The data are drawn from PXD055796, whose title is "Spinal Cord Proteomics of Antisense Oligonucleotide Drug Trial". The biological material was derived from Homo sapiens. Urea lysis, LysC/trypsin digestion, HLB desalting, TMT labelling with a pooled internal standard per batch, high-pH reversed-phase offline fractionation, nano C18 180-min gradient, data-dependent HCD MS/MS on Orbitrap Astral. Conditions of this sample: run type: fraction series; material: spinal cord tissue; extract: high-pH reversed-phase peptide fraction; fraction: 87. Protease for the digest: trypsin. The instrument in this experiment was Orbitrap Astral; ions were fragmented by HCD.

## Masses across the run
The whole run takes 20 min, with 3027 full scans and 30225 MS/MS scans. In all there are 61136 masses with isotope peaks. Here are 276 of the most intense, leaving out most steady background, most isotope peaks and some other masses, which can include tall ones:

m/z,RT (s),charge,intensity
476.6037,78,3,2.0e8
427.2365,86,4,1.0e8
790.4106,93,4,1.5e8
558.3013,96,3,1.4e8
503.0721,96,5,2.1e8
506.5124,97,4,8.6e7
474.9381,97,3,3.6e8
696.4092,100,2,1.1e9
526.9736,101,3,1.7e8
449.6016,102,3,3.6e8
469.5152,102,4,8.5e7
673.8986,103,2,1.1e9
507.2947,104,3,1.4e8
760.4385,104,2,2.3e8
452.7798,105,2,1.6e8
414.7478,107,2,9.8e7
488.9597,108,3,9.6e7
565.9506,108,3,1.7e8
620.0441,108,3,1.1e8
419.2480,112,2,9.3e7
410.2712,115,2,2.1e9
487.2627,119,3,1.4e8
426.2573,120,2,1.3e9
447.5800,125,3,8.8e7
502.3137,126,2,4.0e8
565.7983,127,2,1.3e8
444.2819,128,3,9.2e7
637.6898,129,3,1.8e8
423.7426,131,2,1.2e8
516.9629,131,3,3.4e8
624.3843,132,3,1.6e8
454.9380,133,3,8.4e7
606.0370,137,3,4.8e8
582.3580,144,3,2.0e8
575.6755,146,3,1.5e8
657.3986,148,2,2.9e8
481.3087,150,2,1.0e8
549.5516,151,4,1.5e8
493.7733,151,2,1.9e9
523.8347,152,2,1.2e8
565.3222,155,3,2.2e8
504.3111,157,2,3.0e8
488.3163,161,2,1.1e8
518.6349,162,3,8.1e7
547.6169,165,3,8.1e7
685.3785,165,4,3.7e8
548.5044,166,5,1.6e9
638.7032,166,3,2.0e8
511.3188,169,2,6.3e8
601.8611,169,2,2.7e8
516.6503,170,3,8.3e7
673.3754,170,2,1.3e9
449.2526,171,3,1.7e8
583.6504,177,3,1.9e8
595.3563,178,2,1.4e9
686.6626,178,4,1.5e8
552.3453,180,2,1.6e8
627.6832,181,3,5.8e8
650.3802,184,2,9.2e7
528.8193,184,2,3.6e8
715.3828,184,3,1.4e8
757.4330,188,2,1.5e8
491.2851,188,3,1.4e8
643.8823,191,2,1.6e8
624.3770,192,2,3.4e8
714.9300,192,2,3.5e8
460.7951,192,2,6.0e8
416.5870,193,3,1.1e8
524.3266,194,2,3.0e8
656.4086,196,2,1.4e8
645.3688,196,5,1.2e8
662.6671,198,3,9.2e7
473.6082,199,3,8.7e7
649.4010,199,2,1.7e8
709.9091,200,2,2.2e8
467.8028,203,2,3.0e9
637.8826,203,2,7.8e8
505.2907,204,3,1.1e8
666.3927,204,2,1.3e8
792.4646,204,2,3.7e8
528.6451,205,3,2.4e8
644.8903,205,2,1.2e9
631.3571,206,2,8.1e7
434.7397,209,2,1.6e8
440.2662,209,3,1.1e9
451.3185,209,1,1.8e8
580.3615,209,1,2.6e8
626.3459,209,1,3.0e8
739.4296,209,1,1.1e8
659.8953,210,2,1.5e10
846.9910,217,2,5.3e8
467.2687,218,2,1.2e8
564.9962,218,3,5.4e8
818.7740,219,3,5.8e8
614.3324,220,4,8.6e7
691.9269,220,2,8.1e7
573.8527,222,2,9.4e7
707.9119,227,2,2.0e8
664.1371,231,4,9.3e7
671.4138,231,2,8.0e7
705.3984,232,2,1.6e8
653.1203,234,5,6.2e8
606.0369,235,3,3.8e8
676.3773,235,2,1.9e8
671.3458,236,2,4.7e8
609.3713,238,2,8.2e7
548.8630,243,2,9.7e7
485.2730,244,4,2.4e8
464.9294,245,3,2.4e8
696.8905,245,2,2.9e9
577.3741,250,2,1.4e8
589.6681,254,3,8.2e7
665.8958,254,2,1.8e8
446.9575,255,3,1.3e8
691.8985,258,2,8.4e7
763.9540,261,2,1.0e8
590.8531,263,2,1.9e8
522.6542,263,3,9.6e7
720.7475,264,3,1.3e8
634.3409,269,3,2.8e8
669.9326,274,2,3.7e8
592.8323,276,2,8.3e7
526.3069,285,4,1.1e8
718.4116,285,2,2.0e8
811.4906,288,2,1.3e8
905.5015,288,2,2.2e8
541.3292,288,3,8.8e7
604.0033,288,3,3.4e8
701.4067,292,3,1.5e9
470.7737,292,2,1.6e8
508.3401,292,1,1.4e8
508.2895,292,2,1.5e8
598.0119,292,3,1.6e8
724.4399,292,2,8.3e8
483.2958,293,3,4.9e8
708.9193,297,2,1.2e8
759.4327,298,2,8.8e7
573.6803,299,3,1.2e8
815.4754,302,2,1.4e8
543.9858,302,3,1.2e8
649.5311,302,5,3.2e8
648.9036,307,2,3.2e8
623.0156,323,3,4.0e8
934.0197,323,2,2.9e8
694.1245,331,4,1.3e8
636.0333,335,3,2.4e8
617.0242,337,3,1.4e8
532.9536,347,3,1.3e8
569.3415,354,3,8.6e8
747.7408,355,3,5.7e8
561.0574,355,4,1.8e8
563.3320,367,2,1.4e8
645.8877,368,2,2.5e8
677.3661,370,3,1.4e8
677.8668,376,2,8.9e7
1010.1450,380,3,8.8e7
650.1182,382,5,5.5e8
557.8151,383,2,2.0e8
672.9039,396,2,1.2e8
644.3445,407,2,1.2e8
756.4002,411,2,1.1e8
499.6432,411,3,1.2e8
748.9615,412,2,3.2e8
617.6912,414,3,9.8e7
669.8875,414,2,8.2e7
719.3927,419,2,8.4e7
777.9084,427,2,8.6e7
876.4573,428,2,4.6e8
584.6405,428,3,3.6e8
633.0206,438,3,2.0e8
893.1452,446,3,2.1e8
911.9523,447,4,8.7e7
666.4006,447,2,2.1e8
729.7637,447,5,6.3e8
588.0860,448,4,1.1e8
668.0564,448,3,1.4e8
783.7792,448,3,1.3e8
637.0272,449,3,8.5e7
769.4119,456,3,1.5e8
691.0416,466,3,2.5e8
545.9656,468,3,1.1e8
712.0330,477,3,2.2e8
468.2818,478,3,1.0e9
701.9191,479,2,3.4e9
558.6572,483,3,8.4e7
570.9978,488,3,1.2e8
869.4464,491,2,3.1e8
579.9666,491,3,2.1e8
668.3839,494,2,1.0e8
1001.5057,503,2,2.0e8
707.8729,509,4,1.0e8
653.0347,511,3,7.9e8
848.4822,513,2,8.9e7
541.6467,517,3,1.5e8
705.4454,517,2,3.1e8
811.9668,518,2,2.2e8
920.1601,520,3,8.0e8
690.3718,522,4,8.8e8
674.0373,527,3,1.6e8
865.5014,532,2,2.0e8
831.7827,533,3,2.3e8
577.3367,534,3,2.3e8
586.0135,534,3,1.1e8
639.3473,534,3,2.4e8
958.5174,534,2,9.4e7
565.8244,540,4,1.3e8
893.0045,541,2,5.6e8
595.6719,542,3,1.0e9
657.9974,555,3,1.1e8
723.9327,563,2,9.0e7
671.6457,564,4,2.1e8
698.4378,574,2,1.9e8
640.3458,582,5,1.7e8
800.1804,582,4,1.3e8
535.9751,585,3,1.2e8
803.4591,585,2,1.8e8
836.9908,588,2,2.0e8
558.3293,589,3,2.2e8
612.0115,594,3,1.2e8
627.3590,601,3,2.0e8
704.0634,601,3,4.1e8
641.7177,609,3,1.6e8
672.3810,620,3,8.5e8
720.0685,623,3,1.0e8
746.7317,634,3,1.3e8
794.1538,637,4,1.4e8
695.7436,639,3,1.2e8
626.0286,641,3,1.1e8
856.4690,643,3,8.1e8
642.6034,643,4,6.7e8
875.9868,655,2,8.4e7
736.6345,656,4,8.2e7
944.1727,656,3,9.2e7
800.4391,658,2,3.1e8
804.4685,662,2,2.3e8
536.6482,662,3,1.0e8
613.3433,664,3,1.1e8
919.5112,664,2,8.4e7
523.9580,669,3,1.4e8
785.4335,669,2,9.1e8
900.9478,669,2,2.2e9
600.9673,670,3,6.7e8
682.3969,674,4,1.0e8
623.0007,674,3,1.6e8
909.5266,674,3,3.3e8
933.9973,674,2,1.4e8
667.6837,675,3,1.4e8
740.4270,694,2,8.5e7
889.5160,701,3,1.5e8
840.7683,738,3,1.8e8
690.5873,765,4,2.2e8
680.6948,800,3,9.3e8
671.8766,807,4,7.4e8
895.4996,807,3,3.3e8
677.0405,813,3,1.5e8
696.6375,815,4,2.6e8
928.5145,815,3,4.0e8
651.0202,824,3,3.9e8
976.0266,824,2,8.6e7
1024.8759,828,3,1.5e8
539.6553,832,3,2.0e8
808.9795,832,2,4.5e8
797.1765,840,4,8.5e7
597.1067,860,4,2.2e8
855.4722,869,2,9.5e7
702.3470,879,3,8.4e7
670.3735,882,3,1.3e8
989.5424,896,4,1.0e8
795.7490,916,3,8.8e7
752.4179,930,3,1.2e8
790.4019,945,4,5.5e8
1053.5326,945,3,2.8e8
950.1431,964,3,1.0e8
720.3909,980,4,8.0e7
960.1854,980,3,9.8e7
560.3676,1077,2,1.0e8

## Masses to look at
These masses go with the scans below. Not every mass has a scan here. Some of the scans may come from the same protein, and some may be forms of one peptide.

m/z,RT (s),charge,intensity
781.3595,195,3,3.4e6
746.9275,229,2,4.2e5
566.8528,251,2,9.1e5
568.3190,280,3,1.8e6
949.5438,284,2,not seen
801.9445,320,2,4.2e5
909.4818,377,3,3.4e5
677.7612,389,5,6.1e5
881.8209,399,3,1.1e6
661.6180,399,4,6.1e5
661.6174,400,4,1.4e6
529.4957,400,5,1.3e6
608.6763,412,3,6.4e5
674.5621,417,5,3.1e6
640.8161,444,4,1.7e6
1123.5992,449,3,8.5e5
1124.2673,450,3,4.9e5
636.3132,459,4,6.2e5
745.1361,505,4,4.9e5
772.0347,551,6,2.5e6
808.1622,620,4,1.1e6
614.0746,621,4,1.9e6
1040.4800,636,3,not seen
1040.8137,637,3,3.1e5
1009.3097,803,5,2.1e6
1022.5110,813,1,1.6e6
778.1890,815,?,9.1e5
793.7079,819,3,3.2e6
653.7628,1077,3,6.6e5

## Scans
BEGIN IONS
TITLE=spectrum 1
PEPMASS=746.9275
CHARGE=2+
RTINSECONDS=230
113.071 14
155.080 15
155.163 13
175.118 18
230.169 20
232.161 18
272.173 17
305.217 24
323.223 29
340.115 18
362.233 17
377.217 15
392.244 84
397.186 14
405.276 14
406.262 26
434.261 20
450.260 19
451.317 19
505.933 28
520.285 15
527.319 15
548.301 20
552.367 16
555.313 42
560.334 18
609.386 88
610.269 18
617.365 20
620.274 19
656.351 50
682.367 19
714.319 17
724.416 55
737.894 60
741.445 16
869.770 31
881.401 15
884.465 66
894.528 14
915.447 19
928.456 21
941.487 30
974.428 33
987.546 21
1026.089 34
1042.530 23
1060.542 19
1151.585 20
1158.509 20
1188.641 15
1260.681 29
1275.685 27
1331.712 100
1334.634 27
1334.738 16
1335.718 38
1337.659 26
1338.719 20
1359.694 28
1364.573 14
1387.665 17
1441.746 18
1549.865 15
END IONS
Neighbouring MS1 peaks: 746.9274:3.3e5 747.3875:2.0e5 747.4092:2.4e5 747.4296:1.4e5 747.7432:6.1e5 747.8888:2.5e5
Top candidate: (+304.21)-SYTLN(+0.98)GTK(+304.21) (confident, 99%)
Protein: Glutaryl-CoA dehydrogenase, mitochondrial (GCDH, Q92947)
Peak annotations: 392.244 [b1] | 451.317 [y1] | 527.319 [a2] | 552.367 [y2] | 555.313 [b2] | 609.386 [y3] | 656.351 [b3] | 724.416 [y4] | 884.465 [b5] | 941.487 [b6] | 1042.530 [b7]

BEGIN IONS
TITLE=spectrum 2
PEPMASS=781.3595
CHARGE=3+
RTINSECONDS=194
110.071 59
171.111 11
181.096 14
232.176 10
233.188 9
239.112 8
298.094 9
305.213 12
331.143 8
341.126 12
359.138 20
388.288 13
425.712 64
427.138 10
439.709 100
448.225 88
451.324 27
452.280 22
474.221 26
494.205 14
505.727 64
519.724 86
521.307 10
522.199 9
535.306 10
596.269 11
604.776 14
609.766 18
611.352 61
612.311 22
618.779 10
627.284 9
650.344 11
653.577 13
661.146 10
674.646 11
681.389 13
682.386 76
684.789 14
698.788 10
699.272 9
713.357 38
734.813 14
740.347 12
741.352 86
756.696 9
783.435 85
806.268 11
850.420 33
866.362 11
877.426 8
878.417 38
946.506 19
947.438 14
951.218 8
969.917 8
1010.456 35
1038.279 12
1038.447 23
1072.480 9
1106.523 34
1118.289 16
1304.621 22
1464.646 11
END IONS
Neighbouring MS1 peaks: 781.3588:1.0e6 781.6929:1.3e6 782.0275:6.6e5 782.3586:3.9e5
Top candidate: (+304.21)-FC(+57.02)EHC(+57.02)PTC(+57.02)YTAC(+57.02)K(+304.21) (confident, 99%)
Protein: Integrin beta-8 (ITGB8, P26012)
Peak annotations: 110.071 [imm. H] | 298.094 [int(HC(+57.02))] | 305.213 [cleaved tag] | 341.126 [int(C(+57.02)PT-H2O)] | 359.138 [int(C(+57.02)PT)] | 427.138 [int(C(+57.02)EH)] | 439.709 [b4^2] | 451.324 [y1] | 452.280 [b1] | 519.724 [b5^2] | 522.199 [int(PTC(+57.02)Y)] | 609.766 [b7-H2O^2] | 611.352 [y2] | 612.311 [b2] | 618.779 [b7^2] | 682.386 [y3] | 698.788 [b8^2] | 713.357 [a3] | 741.352 [b3] | 783.435 [y4] | 850.420 [a4] | 866.362 [b11^2] | 878.417 [b4] | 946.506 [y5] | 1038.447 [b5] | 1106.523 [y6] | 1304.621 [y8] | 1464.646 [y9]

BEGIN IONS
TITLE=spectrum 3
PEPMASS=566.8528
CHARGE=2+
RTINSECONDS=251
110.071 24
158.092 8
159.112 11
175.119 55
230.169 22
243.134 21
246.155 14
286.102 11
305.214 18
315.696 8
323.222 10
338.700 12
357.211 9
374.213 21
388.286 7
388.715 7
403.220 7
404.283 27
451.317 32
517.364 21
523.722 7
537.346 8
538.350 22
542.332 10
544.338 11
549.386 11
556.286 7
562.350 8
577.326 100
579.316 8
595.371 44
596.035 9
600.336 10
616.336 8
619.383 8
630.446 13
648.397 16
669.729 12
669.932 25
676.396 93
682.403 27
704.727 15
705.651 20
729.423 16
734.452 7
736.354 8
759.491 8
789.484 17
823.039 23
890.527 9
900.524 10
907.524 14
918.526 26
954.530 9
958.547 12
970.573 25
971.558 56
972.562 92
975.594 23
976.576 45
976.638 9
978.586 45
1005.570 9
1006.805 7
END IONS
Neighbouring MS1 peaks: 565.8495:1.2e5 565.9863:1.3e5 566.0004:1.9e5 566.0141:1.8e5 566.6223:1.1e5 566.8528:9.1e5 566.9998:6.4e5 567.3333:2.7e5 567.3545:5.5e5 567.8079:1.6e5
Top candidate: (+304.21)-VLLEQAR (fairly confident, 90%)
Protein: EH domain-binding protein 1 (EHBP1, Q8NDI1)
Peak annotations: 158.092 [y1-NH3] | 175.119 [y1] | 246.155 [y2] | 305.214 [cleaved tag] | 374.213 [y3] | 404.283 [b1] | 517.364 [b2] | 616.336 [y5] | 630.446 [b3] | 729.423 [y6] | 759.491 [b4]
Apparently also in the isolation window: (+304.21)-SGQVLEVSGSK(+304.21) (3+), giving 451.317 [y1] | 538.350 [y2] | 577.326 [b3] | 595.371 [y3] | 676.396 [b4] | 682.403 [y4]

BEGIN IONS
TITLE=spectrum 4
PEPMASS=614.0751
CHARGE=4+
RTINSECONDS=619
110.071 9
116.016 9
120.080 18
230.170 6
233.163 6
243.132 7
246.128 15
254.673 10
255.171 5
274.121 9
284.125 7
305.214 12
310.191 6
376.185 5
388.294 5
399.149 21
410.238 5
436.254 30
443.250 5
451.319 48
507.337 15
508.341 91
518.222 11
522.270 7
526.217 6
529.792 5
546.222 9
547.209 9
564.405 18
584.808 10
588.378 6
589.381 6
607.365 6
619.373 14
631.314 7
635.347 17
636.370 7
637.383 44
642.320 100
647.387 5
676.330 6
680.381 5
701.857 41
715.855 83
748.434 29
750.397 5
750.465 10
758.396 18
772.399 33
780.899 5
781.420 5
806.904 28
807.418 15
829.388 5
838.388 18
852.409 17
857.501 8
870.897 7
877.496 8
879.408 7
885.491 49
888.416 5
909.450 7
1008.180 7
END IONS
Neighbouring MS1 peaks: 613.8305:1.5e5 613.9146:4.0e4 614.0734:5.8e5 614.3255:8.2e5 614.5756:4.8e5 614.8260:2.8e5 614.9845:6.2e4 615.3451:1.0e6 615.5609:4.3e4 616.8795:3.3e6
Top candidate: (+304.21)-C(+57.02)GILHPGEDFLC(+57.02)LEGK(+304.21) (tentative, 50%) or (+304.21)-C(+57.02)GIIHPGEDFLC(+57.02)LEGK(+304.21) (tentative, 50%)
Protein: Plasma membrane calcium-transporting ATPase 2 (ATP2B2, Q01814) (or a close relative)
Peak annotations for the leading candidate: 110.071 [imm. H] | 120.080 [imm. F] | 243.132 [int(LE)] | 246.128 [int(LC(+57.02)-CO)] | 254.673 [y2^2] | 274.121 [int(LC(+57.02))] | 284.125 [int(PGE)] | 305.214 [cleaved tag] | 310.191 [y3-H2O^2] | 376.185 [int(DFL)] | 399.149 [int(PGED)] | 443.250 [b5^2] | 451.319 [y1] | 508.341 [y2] | 522.270 [b2] | 546.222 [int(PGEDF)] | 584.808 [b8^2] | 619.373 [y3-H2O] | 635.347 [b3] | 637.383 [y3] | 642.320 [b9^2] | 715.855 [b10^2] | 748.434 [b4] | 750.465 [y4] | 772.399 [b11^2] | 852.409 [b12^2] | 857.501 [a5] | 885.491 [b5]

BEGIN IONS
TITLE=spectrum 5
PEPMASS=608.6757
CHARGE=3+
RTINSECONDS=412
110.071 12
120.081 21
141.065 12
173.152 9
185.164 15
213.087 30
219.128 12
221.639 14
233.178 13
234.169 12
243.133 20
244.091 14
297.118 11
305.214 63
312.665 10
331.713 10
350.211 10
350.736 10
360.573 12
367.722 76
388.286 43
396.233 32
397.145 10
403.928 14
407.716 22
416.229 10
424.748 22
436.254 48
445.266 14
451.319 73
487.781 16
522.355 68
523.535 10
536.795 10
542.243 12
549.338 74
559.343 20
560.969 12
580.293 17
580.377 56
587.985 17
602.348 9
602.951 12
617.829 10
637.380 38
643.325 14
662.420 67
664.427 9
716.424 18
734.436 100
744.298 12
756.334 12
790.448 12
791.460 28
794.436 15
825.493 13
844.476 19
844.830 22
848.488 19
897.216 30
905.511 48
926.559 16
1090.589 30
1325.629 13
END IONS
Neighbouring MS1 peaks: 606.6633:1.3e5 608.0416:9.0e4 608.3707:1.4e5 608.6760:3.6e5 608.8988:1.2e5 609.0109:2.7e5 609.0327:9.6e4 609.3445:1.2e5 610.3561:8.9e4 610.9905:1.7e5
Top candidate: (+304.21)-MLLEGGANPDAK(+304.21) (confident, 99%)
Protein: 26S proteasome non-ATPase regulatory subunit 10 (PSMD10, O75832)
Peak annotations: 213.087 [int(PD)] | 243.133 [int(LE)] | 244.091 [int(EGG)] | 305.214 [cleaved tag] | 367.722 [y4^2] | 416.229 [y5-NH3^2] | 424.748 [y5^2] | 436.254 [b1] | 451.319 [y1] | 522.355 [y2] | 549.338 [b2] | 637.380 [y3] | 662.420 [b3] | 716.424 [y4-H2O] | 734.436 [y4] | 791.460 [b4] | 848.488 [b5] | 905.511 [b6] | 1090.589 [b8]

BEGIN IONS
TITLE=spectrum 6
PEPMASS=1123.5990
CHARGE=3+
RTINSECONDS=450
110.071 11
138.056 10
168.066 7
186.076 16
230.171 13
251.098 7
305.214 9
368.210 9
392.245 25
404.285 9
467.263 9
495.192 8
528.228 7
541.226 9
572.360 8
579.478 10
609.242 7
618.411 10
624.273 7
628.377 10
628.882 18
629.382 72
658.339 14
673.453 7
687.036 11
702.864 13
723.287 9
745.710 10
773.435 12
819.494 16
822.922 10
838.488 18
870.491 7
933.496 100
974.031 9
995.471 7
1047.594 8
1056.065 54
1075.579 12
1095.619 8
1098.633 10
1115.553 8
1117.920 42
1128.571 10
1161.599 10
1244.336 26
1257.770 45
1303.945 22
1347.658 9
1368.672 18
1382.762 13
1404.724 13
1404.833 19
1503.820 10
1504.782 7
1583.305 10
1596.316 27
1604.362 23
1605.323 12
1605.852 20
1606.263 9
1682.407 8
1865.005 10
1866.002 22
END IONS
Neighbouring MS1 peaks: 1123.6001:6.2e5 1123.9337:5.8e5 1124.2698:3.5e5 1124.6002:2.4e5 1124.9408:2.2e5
Top candidate: (+304.21)-SLLSNVEGDNAVPMQHN(+0.98)NRPTQPLK(+304.21) (leaning, 80%) or (+304.21)-SLLSNVEGDNAVPMQHNN(+0.98)RPTQPLK(+304.21) (doubtful, 5%) or another sequence or form (doubtful, 15%)
Protein: Carbonic anhydrase 1 (CA1, P00915)
Peak annotations for the leading candidate: 110.071 [imm. H] | 305.214 [cleaved tag] | 392.245 [b1] | 495.192 [int(QHN(+0.98)N)] | 572.360 [y7^2] | 609.242 [int(PMQHN(+0.98))] | 618.411 [b3] | 629.382 [y8^2] | 723.287 [int(PMQHN(+0.98)N)] | 819.494 [b5] | 933.496 [y13^2] | 974.031 [y14-H2O^2] | 1047.594 [b7] | 1075.579 [y16^2] | 1117.920 [precursor-NH3^3] | 1161.599 [y18^2] | 1257.770 [y8] | 1404.724 [b11] | 1503.820 [b12] | 1866.002 [y13]

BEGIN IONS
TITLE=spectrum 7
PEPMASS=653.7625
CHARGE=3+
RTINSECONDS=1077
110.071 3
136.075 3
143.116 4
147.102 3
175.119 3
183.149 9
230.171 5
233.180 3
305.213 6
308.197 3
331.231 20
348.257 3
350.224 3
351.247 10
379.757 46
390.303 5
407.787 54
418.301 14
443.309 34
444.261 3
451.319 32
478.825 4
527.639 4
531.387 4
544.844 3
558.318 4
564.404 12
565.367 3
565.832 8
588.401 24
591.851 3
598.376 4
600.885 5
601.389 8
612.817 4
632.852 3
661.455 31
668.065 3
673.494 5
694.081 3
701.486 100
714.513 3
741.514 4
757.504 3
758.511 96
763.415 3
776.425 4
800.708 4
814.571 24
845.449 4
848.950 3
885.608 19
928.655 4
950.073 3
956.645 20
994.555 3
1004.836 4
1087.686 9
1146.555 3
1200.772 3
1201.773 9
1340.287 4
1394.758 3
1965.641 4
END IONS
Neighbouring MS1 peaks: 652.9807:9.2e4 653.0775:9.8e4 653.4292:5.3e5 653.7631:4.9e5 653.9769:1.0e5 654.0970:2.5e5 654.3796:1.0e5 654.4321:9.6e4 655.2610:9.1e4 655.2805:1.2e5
Top candidate: (+304.21)-ILGLLAAMLPPLK(+304.21) isolated at M+1 (confident, 99%)
Protein: Zinc finger ZZ-type and EF-hand domain-containing protein 1 (ZZEF1, O43149)
Peak annotations: 305.213 [cleaved tag] | 308.197 [int(LPP)] | 331.231 [y3^2] | 379.757 [y4^2] | 390.303 [a1] | 418.301 [b1] | 451.319 [y1] | 531.387 [b2] | 564.404 [y2] | 588.401 [b3] | 661.455 [y3] | 673.494 [a4] | 701.486 [b4] | 758.511 [y4] | 814.571 [b5] | 885.608 [b6] | 928.655 [a7] | 956.645 [b7] | 1087.686 [b8] | 1200.772 [b9] | 1201.773 [b9+i]

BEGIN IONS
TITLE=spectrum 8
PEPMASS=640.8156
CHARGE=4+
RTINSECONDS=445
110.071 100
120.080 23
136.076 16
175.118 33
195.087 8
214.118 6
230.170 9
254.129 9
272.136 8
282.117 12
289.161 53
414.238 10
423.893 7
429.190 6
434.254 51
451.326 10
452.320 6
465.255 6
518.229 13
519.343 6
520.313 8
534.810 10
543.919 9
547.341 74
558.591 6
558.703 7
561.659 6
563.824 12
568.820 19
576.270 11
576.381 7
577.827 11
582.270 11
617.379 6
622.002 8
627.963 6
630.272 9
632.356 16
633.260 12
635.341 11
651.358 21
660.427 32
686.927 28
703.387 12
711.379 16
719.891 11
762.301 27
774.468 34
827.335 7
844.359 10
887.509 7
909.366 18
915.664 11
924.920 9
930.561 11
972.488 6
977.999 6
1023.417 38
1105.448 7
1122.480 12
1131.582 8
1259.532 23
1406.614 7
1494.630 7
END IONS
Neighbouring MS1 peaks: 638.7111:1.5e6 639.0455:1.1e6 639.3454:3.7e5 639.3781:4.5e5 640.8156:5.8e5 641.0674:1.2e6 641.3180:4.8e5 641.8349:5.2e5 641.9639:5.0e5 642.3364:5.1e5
Top candidate: (+304.21)-EIINVGHSFHVNFEDNDNR (confident, 99%)
Protein: Carbonic anhydrase 1 (CA1, P00915)
Peak annotations: 110.071 [imm. H] | 120.080 [imm. F] | 175.118 [y1] | 195.087 [int(GH)] | 214.118 [int(NV)] | 272.136 [y2-NH3] | 282.117 [int(GHS)] | 289.161 [y2] | 429.190 [int(GHSF)] | 434.254 [b1] | 518.229 [y4] | 519.343 [a2] | 547.341 [b2] | 568.820 [b8-H2O^2] | 577.827 [b8^2] | 630.272 [y10^2] | 633.260 [y5] | 651.358 [b9^2] | 660.427 [b3] | 711.379 [b10-NH3^2] | 719.891 [b10^2] | 762.301 [y6] | 774.468 [b4] | 844.359 [y14^2] | 909.366 [y7] | 930.561 [b6] | 1023.417 [y8] | 1105.448 [y9-NH3] | 1122.480 [y9] | 1259.532 [y10] | 1406.614 [y11]

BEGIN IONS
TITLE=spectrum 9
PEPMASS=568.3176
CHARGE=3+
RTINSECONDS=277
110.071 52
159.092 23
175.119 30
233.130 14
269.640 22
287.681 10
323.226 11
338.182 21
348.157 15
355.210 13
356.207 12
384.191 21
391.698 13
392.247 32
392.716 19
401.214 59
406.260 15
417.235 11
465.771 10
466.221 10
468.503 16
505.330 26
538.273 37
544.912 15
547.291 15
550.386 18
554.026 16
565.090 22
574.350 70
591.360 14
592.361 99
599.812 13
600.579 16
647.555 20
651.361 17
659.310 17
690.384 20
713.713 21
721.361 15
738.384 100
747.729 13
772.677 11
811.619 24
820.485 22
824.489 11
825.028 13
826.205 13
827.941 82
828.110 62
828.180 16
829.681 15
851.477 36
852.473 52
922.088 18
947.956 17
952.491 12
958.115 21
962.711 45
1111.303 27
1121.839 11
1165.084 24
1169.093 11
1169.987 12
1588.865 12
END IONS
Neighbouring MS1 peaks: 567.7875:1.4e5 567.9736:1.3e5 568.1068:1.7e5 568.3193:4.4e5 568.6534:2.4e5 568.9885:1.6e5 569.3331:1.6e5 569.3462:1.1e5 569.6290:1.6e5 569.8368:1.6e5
Top candidate: (+304.21)-TVSPYISIHPER (confident, 99%)
Protein: Integrin beta-8 (ITGB8, P26012)
Peak annotations: 110.071 [imm. H] | 175.119 [y1] | 269.640 [y4^2] | 338.182 [int(SIH)] | 348.157 [int(SPY)] | 384.191 [y3-NH3] | 401.214 [y3] | 406.260 [b1] | 417.235 [y7-H2O^2] | 505.330 [b2] | 538.273 [y4] | 547.291 [y9-H2O^2] | 574.350 [b3-H2O] | 592.361 [b3] | 599.812 [y10^2] | 651.361 [y5] | 721.361 [y6-NH3] | 738.384 [y6] | 851.477 [y7] | 852.473 [b5]

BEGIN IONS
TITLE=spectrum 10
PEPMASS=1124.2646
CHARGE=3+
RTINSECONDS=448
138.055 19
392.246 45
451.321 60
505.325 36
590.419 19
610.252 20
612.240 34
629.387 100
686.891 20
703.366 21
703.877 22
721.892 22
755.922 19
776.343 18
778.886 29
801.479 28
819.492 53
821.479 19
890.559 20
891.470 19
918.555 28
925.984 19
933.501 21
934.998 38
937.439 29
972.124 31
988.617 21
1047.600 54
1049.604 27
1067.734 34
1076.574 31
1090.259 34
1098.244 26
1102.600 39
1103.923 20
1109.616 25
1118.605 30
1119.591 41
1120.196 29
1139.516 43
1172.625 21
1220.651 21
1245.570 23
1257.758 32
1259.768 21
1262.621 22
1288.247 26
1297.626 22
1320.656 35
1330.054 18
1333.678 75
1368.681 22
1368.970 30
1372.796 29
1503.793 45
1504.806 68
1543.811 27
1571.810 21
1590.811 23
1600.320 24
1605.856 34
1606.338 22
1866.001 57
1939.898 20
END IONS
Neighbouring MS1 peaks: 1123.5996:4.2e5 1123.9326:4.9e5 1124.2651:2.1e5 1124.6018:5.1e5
Top candidate: (+304.21)-SLLSNVEGDNAVPMQHN(+0.98)NRPTQPLK(+304.21) isolated at M+2 (leaning, 75%) or another sequence or form (doubtful, 25%)
Protein: Carbonic anhydrase 1 (CA1, P00915), if the peptide is right
Peak annotations: 392.246 [b1] | 451.321 [y1] | 505.325 [b2] | 590.419 [a3] | 629.387 [y8^2] | 686.891 [y9^2] | 801.479 [b5-H2O] | 819.492 [b5] | 890.559 [y5] | 918.555 [b6] | 933.501 [y13^2] | 1047.600 [b7] | 1257.758 [y8] | 1333.678 [b10] | 1372.796 [y9] | 1503.793 [b12] | 1504.806 [b12+i] | 1866.001 [y13]

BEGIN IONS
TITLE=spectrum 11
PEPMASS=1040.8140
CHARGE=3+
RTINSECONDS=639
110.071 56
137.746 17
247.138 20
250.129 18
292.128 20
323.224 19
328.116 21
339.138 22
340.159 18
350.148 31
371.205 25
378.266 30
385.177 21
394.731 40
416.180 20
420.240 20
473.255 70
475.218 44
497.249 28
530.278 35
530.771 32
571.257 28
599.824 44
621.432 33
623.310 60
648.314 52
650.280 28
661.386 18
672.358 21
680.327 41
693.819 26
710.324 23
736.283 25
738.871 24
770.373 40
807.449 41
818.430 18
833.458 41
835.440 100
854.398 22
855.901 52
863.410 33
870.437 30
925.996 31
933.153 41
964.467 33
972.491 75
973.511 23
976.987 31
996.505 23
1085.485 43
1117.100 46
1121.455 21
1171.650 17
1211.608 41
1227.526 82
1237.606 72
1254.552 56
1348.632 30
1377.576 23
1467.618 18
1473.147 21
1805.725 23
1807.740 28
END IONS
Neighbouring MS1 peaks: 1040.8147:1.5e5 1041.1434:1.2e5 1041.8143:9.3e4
Top candidate: (+304.21)-GWTWHSPSC(+57.02)YWLGEDQVTYSEAR isolated at M+1 (tentative, 45%) or another sequence or form (tentative, 55%)
Protein: C-type mannose receptor 2 (MRC2, Q9UBG0), if the peptide is right
Peak annotations: 110.071 [imm. H] | 530.278 [b6^2] | 835.440 [b4] | 972.491 [b5] | 1227.526 [y20-NH3^2] | 1254.552 [y11] | 1473.147 [b22^2]

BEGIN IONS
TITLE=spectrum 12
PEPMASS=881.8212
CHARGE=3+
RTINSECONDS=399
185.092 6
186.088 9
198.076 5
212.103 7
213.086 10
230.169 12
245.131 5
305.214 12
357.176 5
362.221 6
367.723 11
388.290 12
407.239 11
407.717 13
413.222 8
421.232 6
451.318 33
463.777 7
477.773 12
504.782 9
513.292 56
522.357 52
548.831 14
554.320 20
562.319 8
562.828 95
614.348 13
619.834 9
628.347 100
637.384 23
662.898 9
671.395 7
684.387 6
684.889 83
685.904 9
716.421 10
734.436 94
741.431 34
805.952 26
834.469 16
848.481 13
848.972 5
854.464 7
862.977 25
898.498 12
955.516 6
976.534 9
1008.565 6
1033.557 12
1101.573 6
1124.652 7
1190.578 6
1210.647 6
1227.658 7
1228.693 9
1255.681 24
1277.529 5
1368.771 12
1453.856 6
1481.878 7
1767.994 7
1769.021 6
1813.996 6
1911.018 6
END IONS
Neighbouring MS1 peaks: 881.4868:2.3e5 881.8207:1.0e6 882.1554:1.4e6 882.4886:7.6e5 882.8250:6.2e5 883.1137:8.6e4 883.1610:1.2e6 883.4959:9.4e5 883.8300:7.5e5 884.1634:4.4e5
Compared with scan 5, this peptide measures about 819.44 Da heavier. The peaks in common include that scan's y1, y2, y3, y4 and y4^2. Shifted by that mass: that scan's b1 to 1255.681 (b8 here), b2 to 1368.771 (b9 here).
Top candidate: (+304.21)-NRHEIAVMLLEGGANPDAK(+304.21) (confident, 99%)
Protein: 26S proteasome non-ATPase regulatory subunit 10 (PSMD10, O75832)
Peak annotations: 185.092 [int(PD-CO)] | 186.088 [int(AN)] | 212.103 [int(NP)] | 213.086 [int(PD)] | 245.131 [int(ML)] | 305.214 [cleaved tag] | 357.176 [int(LEGG)] | 367.723 [y4^2] | 421.232 [b4^2] | 451.318 [y1] | 477.773 [b5^2] | 504.782 [b6-NH3^2] | 513.292 [b6^2] | 522.357 [y2] | 554.320 [b7-NH3^2] | 562.828 [b7^2] | 619.834 [b8-NH3^2] | 628.347 [b8^2] | 637.384 [y3] | 684.889 [b9^2] | 716.421 [y4-H2O] | 734.436 [y4] | 741.431 [b10^2] | 805.952 [b11^2] | 834.469 [b12^2] | 848.481 [y5] | 854.464 [b13-NH3^2] | 862.977 [b13^2] | 898.498 [b14^2] | 955.516 [b15^2] | 976.534 [y7] | 1008.565 [b6-NH3] | 1033.557 [y8] | 1124.652 [b7] | 1255.681 [b8] | 1368.771 [b9]

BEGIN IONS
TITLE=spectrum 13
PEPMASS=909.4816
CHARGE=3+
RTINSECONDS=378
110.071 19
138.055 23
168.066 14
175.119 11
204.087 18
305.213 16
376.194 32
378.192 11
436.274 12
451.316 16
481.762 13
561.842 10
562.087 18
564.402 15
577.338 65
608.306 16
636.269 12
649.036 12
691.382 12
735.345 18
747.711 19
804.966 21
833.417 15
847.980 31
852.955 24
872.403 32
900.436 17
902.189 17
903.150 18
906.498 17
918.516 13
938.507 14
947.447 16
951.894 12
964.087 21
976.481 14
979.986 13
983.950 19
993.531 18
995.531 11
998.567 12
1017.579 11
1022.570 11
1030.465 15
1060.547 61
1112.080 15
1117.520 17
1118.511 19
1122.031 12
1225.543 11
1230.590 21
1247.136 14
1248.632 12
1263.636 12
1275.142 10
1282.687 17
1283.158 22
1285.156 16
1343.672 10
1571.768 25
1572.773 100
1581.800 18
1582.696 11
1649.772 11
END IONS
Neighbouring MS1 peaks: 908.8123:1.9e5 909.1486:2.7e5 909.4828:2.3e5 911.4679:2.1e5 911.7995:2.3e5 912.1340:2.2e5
Top candidate: (+304.21)-SVDK(+304.21)DPMLLSGTHVMEGSGR isolated at M+2 (confident, 99%)
Protein: Plasma membrane calcium-transporting ATPase 2 (ATP2B2, Q01814)
Peak annotations: 110.071 [imm. H] | 175.119 [y1] | 305.213 [cleaved tag] | 376.194 [y4] | 577.338 [b5^2] | 636.269 [y6] | 691.382 [b7^2] | 735.345 [y7] | 847.980 [b10^2] | 872.403 [y8] | 903.150 [precursor-NH3^3] | 918.516 [b12-NH3^2] | 995.531 [b13^2] | 1030.465 [y10] | 1117.520 [y11] | 1230.590 [y12] | 1247.136 [b18^2] | 1343.672 [y13] | 1571.768 [y15] | 1572.773 [y15+i]

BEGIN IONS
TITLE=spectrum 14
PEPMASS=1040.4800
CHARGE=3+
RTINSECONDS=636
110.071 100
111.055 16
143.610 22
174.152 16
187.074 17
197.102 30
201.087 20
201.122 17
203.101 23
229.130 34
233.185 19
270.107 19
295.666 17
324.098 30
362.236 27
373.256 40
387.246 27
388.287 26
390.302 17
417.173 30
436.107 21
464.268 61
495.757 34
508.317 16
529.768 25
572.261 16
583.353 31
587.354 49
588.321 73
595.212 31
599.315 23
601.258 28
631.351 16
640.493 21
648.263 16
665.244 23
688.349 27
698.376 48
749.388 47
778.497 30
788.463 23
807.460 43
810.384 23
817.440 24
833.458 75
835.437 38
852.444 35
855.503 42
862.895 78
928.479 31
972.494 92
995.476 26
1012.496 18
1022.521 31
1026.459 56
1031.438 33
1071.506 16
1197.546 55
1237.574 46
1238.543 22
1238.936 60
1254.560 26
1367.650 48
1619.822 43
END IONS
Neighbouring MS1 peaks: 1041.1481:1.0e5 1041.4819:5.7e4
Top candidate: (+304.21)-GWTWHSPSC(+57.02)YWLGEDQVTYSEAR (fairly confident, 90%)
Protein: C-type mannose receptor 2 (MRC2, Q9UBG0)
Peak annotations: 110.071 [imm. H] | 229.130 [y2-NH3] | 362.236 [b1] | 631.351 [b3-H2O] | 817.440 [b4-H2O] | 835.437 [b4] | 972.494 [b5] | 1026.459 [b14^2] | 1197.546 [y10] | 1254.560 [y11] | 1367.650 [y12]

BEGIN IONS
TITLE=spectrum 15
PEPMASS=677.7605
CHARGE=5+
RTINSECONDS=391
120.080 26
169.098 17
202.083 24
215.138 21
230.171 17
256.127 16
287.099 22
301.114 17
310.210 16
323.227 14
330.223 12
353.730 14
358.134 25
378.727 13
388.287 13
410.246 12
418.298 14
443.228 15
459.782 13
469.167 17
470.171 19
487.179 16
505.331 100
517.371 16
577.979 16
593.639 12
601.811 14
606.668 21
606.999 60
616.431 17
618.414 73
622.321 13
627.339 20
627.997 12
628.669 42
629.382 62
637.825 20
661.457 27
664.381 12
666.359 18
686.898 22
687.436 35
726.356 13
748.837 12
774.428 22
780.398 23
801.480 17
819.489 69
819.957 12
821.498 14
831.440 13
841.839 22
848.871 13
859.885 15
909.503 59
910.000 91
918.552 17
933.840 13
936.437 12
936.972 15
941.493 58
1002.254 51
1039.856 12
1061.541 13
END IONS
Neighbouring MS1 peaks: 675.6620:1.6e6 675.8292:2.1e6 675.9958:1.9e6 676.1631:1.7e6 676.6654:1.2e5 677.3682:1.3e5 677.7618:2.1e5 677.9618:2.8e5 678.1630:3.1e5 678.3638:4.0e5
Top candidate: (+304.21)-SLLSNVEGDNAVPM(+15.99)QHN(+0.98)NRPTQPLK(+304.21) (tentative, 50%) or (+304.21)-SLLSNVEGDNAVPM(+15.99)QHNN(+0.98)RPTQPLK(+304.21) (doubtful, 15%) or another sequence or form (doubtful, 35%)
Protein: Carbonic anhydrase 1 (CA1, P00915), if the peptide is right
Peak annotations for the leading candidate: 287.099 [int(GDN)] | 301.114 [int(DNA)] | 358.134 [int(GDNA)] | 505.331 [b2] | 618.414 [b3] | 627.997 [y13^3] | 629.382 [y8^2] | 661.457 [y3] | 686.898 [y9^2] | 687.436 [b4-H2O] | 801.480 [b5-H2O] | 819.489 [b5] | 909.503 [y13-CH4SO^2] | 910.000 [y13-CH4SO^2+i] | 918.552 [b6] | 941.493 [y13^2]

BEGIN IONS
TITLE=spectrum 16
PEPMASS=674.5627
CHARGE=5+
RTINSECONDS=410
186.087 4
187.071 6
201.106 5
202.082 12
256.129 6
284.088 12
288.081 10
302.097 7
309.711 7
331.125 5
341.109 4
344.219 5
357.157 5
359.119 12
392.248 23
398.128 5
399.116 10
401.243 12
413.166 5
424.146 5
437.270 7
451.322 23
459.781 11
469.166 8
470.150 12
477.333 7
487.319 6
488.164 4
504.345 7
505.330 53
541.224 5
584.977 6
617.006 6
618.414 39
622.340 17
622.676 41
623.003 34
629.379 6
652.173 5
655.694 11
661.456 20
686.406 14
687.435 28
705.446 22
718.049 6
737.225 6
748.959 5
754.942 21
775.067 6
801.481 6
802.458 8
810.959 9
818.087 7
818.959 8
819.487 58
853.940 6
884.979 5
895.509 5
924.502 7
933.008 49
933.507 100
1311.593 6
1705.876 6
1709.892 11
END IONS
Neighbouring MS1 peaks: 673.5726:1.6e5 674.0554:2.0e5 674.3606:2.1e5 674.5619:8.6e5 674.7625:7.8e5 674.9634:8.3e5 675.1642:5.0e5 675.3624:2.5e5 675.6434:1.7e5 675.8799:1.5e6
Top candidate: (+304.21)-SLLSNVEGDN(+0.98)AVPMQHNNRPTQPLK(+304.21) (tentative, 60%) or (+304.21)-SLLSNVEGDNAVPMQ(+0.98)HNNRPTQPLK(+304.21) (doubtful, 30%)
Protein: Carbonic anhydrase 1 (CA1, P00915)
Peak annotations for the leading candidate: 187.071 [int(EG)] | 202.082 [int(SN)] | 284.088 [int(EGD-H2O)] | 288.081 [int(GDN(+0.98))] | 302.097 [int(EGD)] | 357.157 [int(PMQ)] | 359.119 [int(GDN(+0.98)A)] | 392.248 [b1] | 437.270 [y5-NH3^2] | 451.322 [y1] | 477.333 [a2] | 487.319 [b2-H2O] | 505.330 [b2] | 618.414 [b3] | 622.340 [y13^3] | 629.379 [y8^2] | 661.456 [y3] | 686.406 [y9^2] | 687.435 [b4-H2O] | 705.446 [b4] | 754.942 [y10^2] | 801.481 [b5-H2O] | 802.458 [b5-NH3] | 818.959 [y11^2] | 819.487 [b5] | 924.502 [y13-NH3^2] | 933.008 [y13^2] | 933.507 [y13^2+i]

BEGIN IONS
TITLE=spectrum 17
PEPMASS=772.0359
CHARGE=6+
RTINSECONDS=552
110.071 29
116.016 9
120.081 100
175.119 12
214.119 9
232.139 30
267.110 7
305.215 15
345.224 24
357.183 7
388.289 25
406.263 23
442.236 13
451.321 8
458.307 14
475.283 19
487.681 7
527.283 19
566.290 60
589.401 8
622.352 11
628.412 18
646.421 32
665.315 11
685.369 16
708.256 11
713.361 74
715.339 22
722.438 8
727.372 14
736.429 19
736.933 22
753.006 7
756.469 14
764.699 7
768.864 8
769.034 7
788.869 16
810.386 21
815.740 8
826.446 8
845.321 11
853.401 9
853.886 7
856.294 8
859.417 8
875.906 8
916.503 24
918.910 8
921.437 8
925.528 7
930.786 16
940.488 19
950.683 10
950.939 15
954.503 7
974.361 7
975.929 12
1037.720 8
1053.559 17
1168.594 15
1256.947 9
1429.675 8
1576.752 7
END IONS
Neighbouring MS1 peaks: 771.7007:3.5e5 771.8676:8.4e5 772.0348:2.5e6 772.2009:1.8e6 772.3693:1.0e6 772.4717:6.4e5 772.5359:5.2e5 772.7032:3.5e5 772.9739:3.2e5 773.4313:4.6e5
Top candidate: (+304.21)-TC(+57.02)FLGGVK(+304.21)PEGHGDDHEMVNMEFTC(+57.02)DHC(+57.02)QGLIIGR isolated at M+2 (confident, 99%)
Protein: Zinc finger ZZ-type and EF-hand domain-containing protein 1 (ZZEF1, O43149)
Peak annotations: 110.071 [imm. H] | 120.081 [imm. F] | 175.119 [y1] | 214.119 [int(VN)] | 232.139 [y2] | 267.110 [int(HE)] | 305.215 [cleaved tag] | 345.224 [y3] | 406.263 [b1] | 458.307 [y4] | 527.283 [y9^2] | 566.290 [b2] | 589.401 [int(GVK(+304.21))] | 628.412 [y6] | 646.421 [int(GGVK(+304.21))] | 685.369 [a3] | 713.361 [b3] | 715.339 [y12^2] | 736.429 [b8^2] | 736.933 [b8^2+i] | 756.469 [y7] | 768.864 [precursor-NH3^6] | 769.034 [precursor-NH3^6+i] | 788.869 [y13^2] | 815.740 [b17^3] | 826.446 [b4] | 853.401 [y14^2] | 859.417 [b18^3] | 916.503 [y8] | 918.910 [y15^2] | 940.488 [b6] | 975.929 [y16^2] | 1053.559 [y9] | 1168.594 [y10] | 1429.675 [y12] | 1576.752 [y13]

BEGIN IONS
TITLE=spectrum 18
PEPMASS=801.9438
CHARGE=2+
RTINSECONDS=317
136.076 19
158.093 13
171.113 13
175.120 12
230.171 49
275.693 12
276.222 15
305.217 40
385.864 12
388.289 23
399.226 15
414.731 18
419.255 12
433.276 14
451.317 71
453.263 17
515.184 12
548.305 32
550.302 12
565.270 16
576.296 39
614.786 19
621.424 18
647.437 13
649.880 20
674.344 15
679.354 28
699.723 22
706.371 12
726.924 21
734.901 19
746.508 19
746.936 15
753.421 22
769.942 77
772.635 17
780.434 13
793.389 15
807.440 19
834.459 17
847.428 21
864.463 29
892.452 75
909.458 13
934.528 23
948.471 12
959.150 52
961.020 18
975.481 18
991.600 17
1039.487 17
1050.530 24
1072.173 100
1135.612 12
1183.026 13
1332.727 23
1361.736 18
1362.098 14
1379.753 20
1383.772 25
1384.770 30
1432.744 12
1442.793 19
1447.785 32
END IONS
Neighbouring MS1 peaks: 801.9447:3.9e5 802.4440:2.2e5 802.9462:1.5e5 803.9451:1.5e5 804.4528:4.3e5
Top candidate: (+304.21)-NEMNVM(+15.99)LK(+304.21) (fairly confident, 90%)
Protein: Inositol monophosphatase 1 (IMPA1, P29218)
Peak annotations: 419.255 [b1] | 451.317 [y1] | 548.305 [b2] | 647.437 [y3-CH4SO] | 746.508 [y4-CH4SO] | 769.942 [precursor-CH4SO^2] | 793.389 [b4] | 864.463 [a5] | 892.452 [b5] | 1039.487 [b6]

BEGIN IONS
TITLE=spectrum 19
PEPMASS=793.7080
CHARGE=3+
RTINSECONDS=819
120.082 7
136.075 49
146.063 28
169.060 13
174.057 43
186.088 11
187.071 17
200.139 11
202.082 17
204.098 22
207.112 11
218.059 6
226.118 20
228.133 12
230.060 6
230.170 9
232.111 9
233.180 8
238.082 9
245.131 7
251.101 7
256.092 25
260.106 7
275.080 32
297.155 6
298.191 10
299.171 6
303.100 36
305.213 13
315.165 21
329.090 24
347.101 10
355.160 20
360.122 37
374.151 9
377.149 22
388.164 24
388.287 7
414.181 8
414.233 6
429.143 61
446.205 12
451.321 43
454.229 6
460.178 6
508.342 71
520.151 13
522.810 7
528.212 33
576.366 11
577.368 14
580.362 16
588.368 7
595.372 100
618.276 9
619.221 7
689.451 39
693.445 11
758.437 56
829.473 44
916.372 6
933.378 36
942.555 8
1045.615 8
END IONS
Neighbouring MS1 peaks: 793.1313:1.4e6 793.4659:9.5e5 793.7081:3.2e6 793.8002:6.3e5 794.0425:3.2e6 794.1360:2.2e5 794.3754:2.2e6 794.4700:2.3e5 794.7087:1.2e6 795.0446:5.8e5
Top candidate: (+42.01)-MEGC(+57.02)VSNLMVC(+57.02)NLAYSGK(+304.21) (confident, 99%)
Protein: 26S proteasome non-ATPase regulatory subunit 10 (PSMD10, O75832)
Peak annotations: 136.075 [imm. Y] | 146.063 [a1] | 169.060 [int(EG-H2O)] | 174.057 [b1] | 187.071 [int(EG)] | 200.139 [int(NL-CO)] | 202.082 [int(SN)] | 218.059 [int(GC(+57.02))] | 228.133 [int(NL)] | 232.111 [int(C(+57.02)V-CO)] | 245.131 [int(LM)] | 251.101 [int(YS)] | 260.106 [int(C(+57.02)V)] | 275.080 [int(C(+57.02)N)] | 297.155 [int(SNL-H2O)] | 298.191 [y3^2] | 299.171 [int(NLA)] | 303.100 [b2] | 305.213 [cleaved tag] | 315.165 [int(SNL)] | 329.090 [int(EGC(+57.02)-H2O)] | 347.101 [int(EGC(+57.02))] | 360.122 [b3] | 374.151 [int(VC(+57.02)N)] | 388.164 [int(C(+57.02)NL)] | 414.233 [int(VSNL)] | 446.205 [int(SNLM)] | 451.321 [y1] | 508.342 [y2] | 520.151 [b4] | 577.368 [y3-H2O] | 595.372 [y3] | 619.221 [b5] | 758.437 [y4] | 829.473 [y5] | 933.378 [b8] | 942.555 [y6]

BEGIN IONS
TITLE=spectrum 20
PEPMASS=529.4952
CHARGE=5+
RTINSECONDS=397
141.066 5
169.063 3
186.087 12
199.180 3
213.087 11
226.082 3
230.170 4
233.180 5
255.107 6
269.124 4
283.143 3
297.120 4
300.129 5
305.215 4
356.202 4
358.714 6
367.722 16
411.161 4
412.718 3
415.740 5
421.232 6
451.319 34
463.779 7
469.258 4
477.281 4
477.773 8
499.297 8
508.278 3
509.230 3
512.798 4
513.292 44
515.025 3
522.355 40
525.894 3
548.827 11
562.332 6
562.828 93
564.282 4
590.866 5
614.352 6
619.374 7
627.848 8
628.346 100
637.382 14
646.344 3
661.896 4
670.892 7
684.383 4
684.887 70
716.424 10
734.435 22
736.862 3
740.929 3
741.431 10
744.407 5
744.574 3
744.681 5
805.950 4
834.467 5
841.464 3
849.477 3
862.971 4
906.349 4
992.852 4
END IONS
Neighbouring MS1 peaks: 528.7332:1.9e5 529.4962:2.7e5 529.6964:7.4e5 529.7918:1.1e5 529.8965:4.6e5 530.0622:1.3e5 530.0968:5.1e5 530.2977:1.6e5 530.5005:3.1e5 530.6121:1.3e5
The same neutral mass as scan 12, at another charge and at about the same time. Recurring here: that scan's b11^2, b12^2, b13^2, y1, y2, y3, y4 and y4^2.
Top candidate: (+304.21)-NRHEIAVMLLEGGANPDAK(+304.21) (confident, 99%)
Protein: 26S proteasome non-ATPase regulatory subunit 10 (PSMD10, O75832)
Peak annotations: 186.087 [int(AN)] | 213.087 [int(PD)] | 300.129 [int(GGAN)] | 305.215 [cleaved tag] | 358.714 [y4-H2O^2] | 367.722 [y4^2] | 412.718 [b4-NH3^2] | 415.740 [y5-H2O^2] | 421.232 [b4^2] | 451.319 [y1] | 469.258 [b5-NH3^2] | 477.773 [b5^2] | 508.278 [y8-H2O^2] | 513.292 [b6^2] | 522.355 [y2] | 525.894 [precursor-H2O^5] | 562.828 [b7^2] | 619.374 [y3-H2O] | 628.346 [b8^2] | 637.382 [y3] | 684.887 [b9^2] | 716.424 [y4-H2O] | 734.435 [y4] | 741.431 [b10^2] | 805.950 [b11^2] | 834.467 [b12^2] | 841.464 [b4] | 862.971 [b13^2]

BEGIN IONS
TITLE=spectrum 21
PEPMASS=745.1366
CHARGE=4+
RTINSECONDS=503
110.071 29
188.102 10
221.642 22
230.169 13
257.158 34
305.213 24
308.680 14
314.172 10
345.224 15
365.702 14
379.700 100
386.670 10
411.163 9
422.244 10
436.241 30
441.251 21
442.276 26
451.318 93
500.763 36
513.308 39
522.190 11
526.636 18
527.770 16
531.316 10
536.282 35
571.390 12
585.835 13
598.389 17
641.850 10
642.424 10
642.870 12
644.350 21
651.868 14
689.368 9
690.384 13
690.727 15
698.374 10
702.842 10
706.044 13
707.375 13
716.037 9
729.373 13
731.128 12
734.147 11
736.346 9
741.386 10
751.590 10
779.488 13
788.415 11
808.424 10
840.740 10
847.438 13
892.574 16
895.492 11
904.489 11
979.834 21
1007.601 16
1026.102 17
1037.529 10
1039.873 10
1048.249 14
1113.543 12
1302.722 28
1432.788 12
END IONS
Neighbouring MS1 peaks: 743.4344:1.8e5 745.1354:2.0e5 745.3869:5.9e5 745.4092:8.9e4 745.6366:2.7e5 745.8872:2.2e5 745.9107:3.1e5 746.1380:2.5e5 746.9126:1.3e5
Top candidate: (+304.21)-HAMNLEAVNTYE(-18.01)GTH(+15.99)DIHALILGR (tentative, 40%) or another sequence or form (tentative, 60%)
Protein: Glutaryl-CoA dehydrogenase, mitochondrial (GCDH, Q92947), if the peptide is right
Peak annotations: 110.071 [imm. H] | 221.642 [b1^2] | 257.158 [b2^2] | 305.213 [cleaved tag] | 314.172 [int(LEA)] | 345.224 [y3] | 379.700 [b4^2] | 436.241 [b5^2] | 442.276 [b1] | 500.763 [b6^2] | 513.308 [b2] | 527.770 [b7-NH3^2] | 536.282 [b7^2] | 571.390 [y5] | 642.424 [y6] | 644.350 [b3] | 779.488 [y7] | 840.740 [b20^3] | 847.438 [y15^2] | 892.574 [y8] | 1007.601 [y9]

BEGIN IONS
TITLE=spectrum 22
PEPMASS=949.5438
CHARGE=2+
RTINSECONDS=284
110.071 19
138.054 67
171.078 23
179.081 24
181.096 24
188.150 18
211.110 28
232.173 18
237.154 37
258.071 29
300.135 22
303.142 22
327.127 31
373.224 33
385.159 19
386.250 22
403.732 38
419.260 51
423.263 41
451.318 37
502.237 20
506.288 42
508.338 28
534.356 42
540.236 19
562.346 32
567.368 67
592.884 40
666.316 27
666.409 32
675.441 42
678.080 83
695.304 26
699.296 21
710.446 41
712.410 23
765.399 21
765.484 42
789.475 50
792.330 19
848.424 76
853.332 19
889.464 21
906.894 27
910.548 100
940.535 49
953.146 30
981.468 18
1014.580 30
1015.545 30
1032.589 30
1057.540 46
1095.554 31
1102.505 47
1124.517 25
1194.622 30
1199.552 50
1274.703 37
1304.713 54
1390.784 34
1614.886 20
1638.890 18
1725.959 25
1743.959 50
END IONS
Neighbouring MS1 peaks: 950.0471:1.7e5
Top candidate: (+304.21)-TGVLNENTVSAGK(+304.21) (confident, 99%)
Protein: EH domain-binding protein 1 (EHBP1, Q8NDI1)
Peak annotations: 451.318 [y1] | 508.338 [y2] | 534.356 [a3] | 562.346 [b3] | 666.409 [y4] | 675.441 [b4] | 765.484 [y5] | 789.475 [b5] | 940.535 [precursor-H2O^2] | 1015.545 [b7-NH3]

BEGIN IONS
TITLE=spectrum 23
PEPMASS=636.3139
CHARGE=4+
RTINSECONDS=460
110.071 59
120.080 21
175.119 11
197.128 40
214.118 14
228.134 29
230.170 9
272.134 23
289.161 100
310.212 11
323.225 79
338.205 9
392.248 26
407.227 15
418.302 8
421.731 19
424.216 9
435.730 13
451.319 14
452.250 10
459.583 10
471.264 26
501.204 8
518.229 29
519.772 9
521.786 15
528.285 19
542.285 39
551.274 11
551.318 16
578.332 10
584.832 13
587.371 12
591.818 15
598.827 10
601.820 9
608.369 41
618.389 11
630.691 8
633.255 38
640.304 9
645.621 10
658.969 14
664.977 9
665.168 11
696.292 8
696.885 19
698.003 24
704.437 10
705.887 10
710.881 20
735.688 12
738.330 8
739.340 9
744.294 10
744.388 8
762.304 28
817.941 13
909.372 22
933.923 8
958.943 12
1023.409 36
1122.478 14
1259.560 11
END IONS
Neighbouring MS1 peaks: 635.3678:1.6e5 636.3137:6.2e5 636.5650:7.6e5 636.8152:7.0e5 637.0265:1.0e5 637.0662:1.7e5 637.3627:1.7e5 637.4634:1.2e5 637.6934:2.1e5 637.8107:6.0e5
Compared with scan 8, the neutral mass is about 18.01 Da lighter. Recurring here: scan 8's y1, y2, y4, y5, y6, y7, y8 and y9. Moved by the same mass, divided by the ion's charge: that scan's b10^2 to 710.881.
Top candidate: (+304.21)-EIINVGHS(-18.01)FHVNFEDNDNR (tentative, 50%) or (+304.21)-E(-18.01)IINVGHSFHVNFEDNDNR (doubtful, 30%) or another sequence or form (doubtful, 20%)
Protein: Carbonic anhydrase 1 (CA1, P00915), if the peptide is right
Peak annotations for the leading candidate: 110.071 [imm. H] | 120.080 [imm. F] | 175.119 [y1] | 272.134 [y2-NH3] | 289.161 [y2] | 501.204 [y4-NH3] | 518.229 [y4] | 633.255 [y5] | 710.881 [b10^2] | 738.330 [y12^2] | 744.294 [y6-H2O] | 762.304 [y6] | 909.372 [y7] | 1023.409 [y8] | 1122.478 [y9] | 1259.560 [y10]

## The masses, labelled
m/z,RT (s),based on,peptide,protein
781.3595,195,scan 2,(+304.21)-FC(+57.02)EHC(+57.02)PTC(+57.02)YTAC(+57.02)K(+304.21),ITGB8
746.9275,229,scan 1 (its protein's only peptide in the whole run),(+304.21)-SYTLN(+0.98)GTK(+304.21),GCDH (rests on one peptide)
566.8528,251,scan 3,(+304.21)-VLLEQAR,EHBP1
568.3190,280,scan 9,(+304.21)-TVSPYISIHPER,ITGB8
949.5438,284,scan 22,(+304.21)-TGVLNENTVSAGK(+304.21),EHBP1
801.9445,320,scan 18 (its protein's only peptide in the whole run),(+304.21)-NEMNVM(+15.99)LK(+304.21),IMPA1 (rests on one peptide)
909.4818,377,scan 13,(+304.21)-SVDK(+304.21)DPMLLSGTHVMEGSGR isolated at M+2,ATP2B2
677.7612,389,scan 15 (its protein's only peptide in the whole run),(+304.21)-SLLSNVEGDNAVPM(+15.99)QHN(+0.98)NRPTQPLK(+304.21) (only a guess),"CA1, if the peptide is right (rests on one peptide)"
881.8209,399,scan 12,(+304.21)-NRHEIAVMLLEGGANPDAK(+304.21),PSMD10
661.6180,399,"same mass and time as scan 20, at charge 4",(+304.21)-NRHEIAVMLLEGGANPDAK(+304.21),PSMD10
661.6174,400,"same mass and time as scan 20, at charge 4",(+304.21)-NRHEIAVMLLEGGANPDAK(+304.21),PSMD10
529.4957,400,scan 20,(+304.21)-NRHEIAVMLLEGGANPDAK(+304.21),PSMD10
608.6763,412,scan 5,(+304.21)-MLLEGGANPDAK(+304.21),PSMD10
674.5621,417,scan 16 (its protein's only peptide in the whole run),(+304.21)-SLLSNVEGDN(+0.98)AVPMQHNNRPTQPLK(+304.21) (site uncertain),CA1 (rests on one peptide)
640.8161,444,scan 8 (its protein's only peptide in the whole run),(+304.21)-EIINVGHSFHVNFEDNDNR,CA1 (rests on one peptide)
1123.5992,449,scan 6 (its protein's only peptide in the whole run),(+304.21)-SLLSNVEGDNAVPMQHN(+0.98)NRPTQPLK(+304.21) (site uncertain),CA1 (rests on one peptide)
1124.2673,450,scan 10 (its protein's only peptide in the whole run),(+304.21)-SLLSNVEGDNAVPMQHN(+0.98)NRPTQPLK(+304.21) isolated at M+2 (uncertain),"CA1, if the peptide is right (rests on one peptide)"
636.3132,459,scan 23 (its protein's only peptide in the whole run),(+304.21)-EIINVGHS(-18.01)FHVNFEDNDNR (uncertain),"CA1, if the peptide is right (rests on one peptide)"
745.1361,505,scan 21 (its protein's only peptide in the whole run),(+304.21)-HAMNLEAVNTYE(-18.01)GTH(+15.99)DIHALILGR (only a guess),"GCDH, if the peptide is right (rests on one peptide)"
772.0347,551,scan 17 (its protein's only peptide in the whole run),(+304.21)-TC(+57.02)FLGGVK(+304.21)PEGHGDDHEMVNMEFTC(+57.02)DHC(+57.02)QGLIIGR isolated at M+2,ZZEF1 (rests on one peptide)
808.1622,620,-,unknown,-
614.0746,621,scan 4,(+304.21)-C(+57.02)GILHPGEDFLC(+57.02)LEGK(+304.21) (I or L uncertain),ATP2B2 (or a close relative)
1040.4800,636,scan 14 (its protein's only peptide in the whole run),(+304.21)-GWTWHSPSC(+57.02)YWLGEDQVTYSEAR,MRC2 (rests on one peptide)
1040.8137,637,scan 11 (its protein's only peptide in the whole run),(+304.21)-GWTWHSPSC(+57.02)YWLGEDQVTYSEAR isolated at M+1 (only a guess),"MRC2, if the peptide is right (rests on one peptide)"
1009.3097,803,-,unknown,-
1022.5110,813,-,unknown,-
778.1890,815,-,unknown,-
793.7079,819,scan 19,(+42.01)-MEGC(+57.02)VSNLMVC(+57.02)NLAYSGK(+304.21),PSMD10
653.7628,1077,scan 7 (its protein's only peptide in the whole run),(+304.21)-ILGLLAAMLPPLK(+304.21) isolated at M+1,ZZEF1 (rests on one peptide)

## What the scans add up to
- Scans 2 and 9: 2 peptides of Integrin beta-8 (ITGB8, P26012). These scans cover residues 195-206 and 623-635 of its 769 residues.
- Scans 3 and 22: 2 peptides of EH domain-binding protein 1 (EHBP1, Q8NDI1). These scans cover residues 411-423 and 823-829 of its 1231 residues.
- Scans 4 and 13: 2 peptides of Plasma membrane calcium-transporting ATPase 2 (ATP2B2, Q01814). These scans cover residues 251-270 and 745-760 of its 1243 residues. 1 of the peptides could also come from a close relative.
- Scans 5, 12, 19 and 20: 3 peptides of 26S proteasome non-ATPase regulatory subunit 10 (PSMD10, O75832). These scans cover residues 1-18 and 117-135 of its 226 residues.
- Scans 6, 8 and 16: 2 peptides of Carbonic anhydrase 1 (CA1, P00915). These scans cover residues 59-77 and 229-253 of its 261 residues. Scans 10, 15 and 23 may belong here too.
- Scans 7 and 17: 2 peptides of Zinc finger ZZ-type and EF-hand domain-containing protein 1 (ZZEF1, O43149). These scans cover residues 1808-1842 and 2089-2101 of its 2961 residues.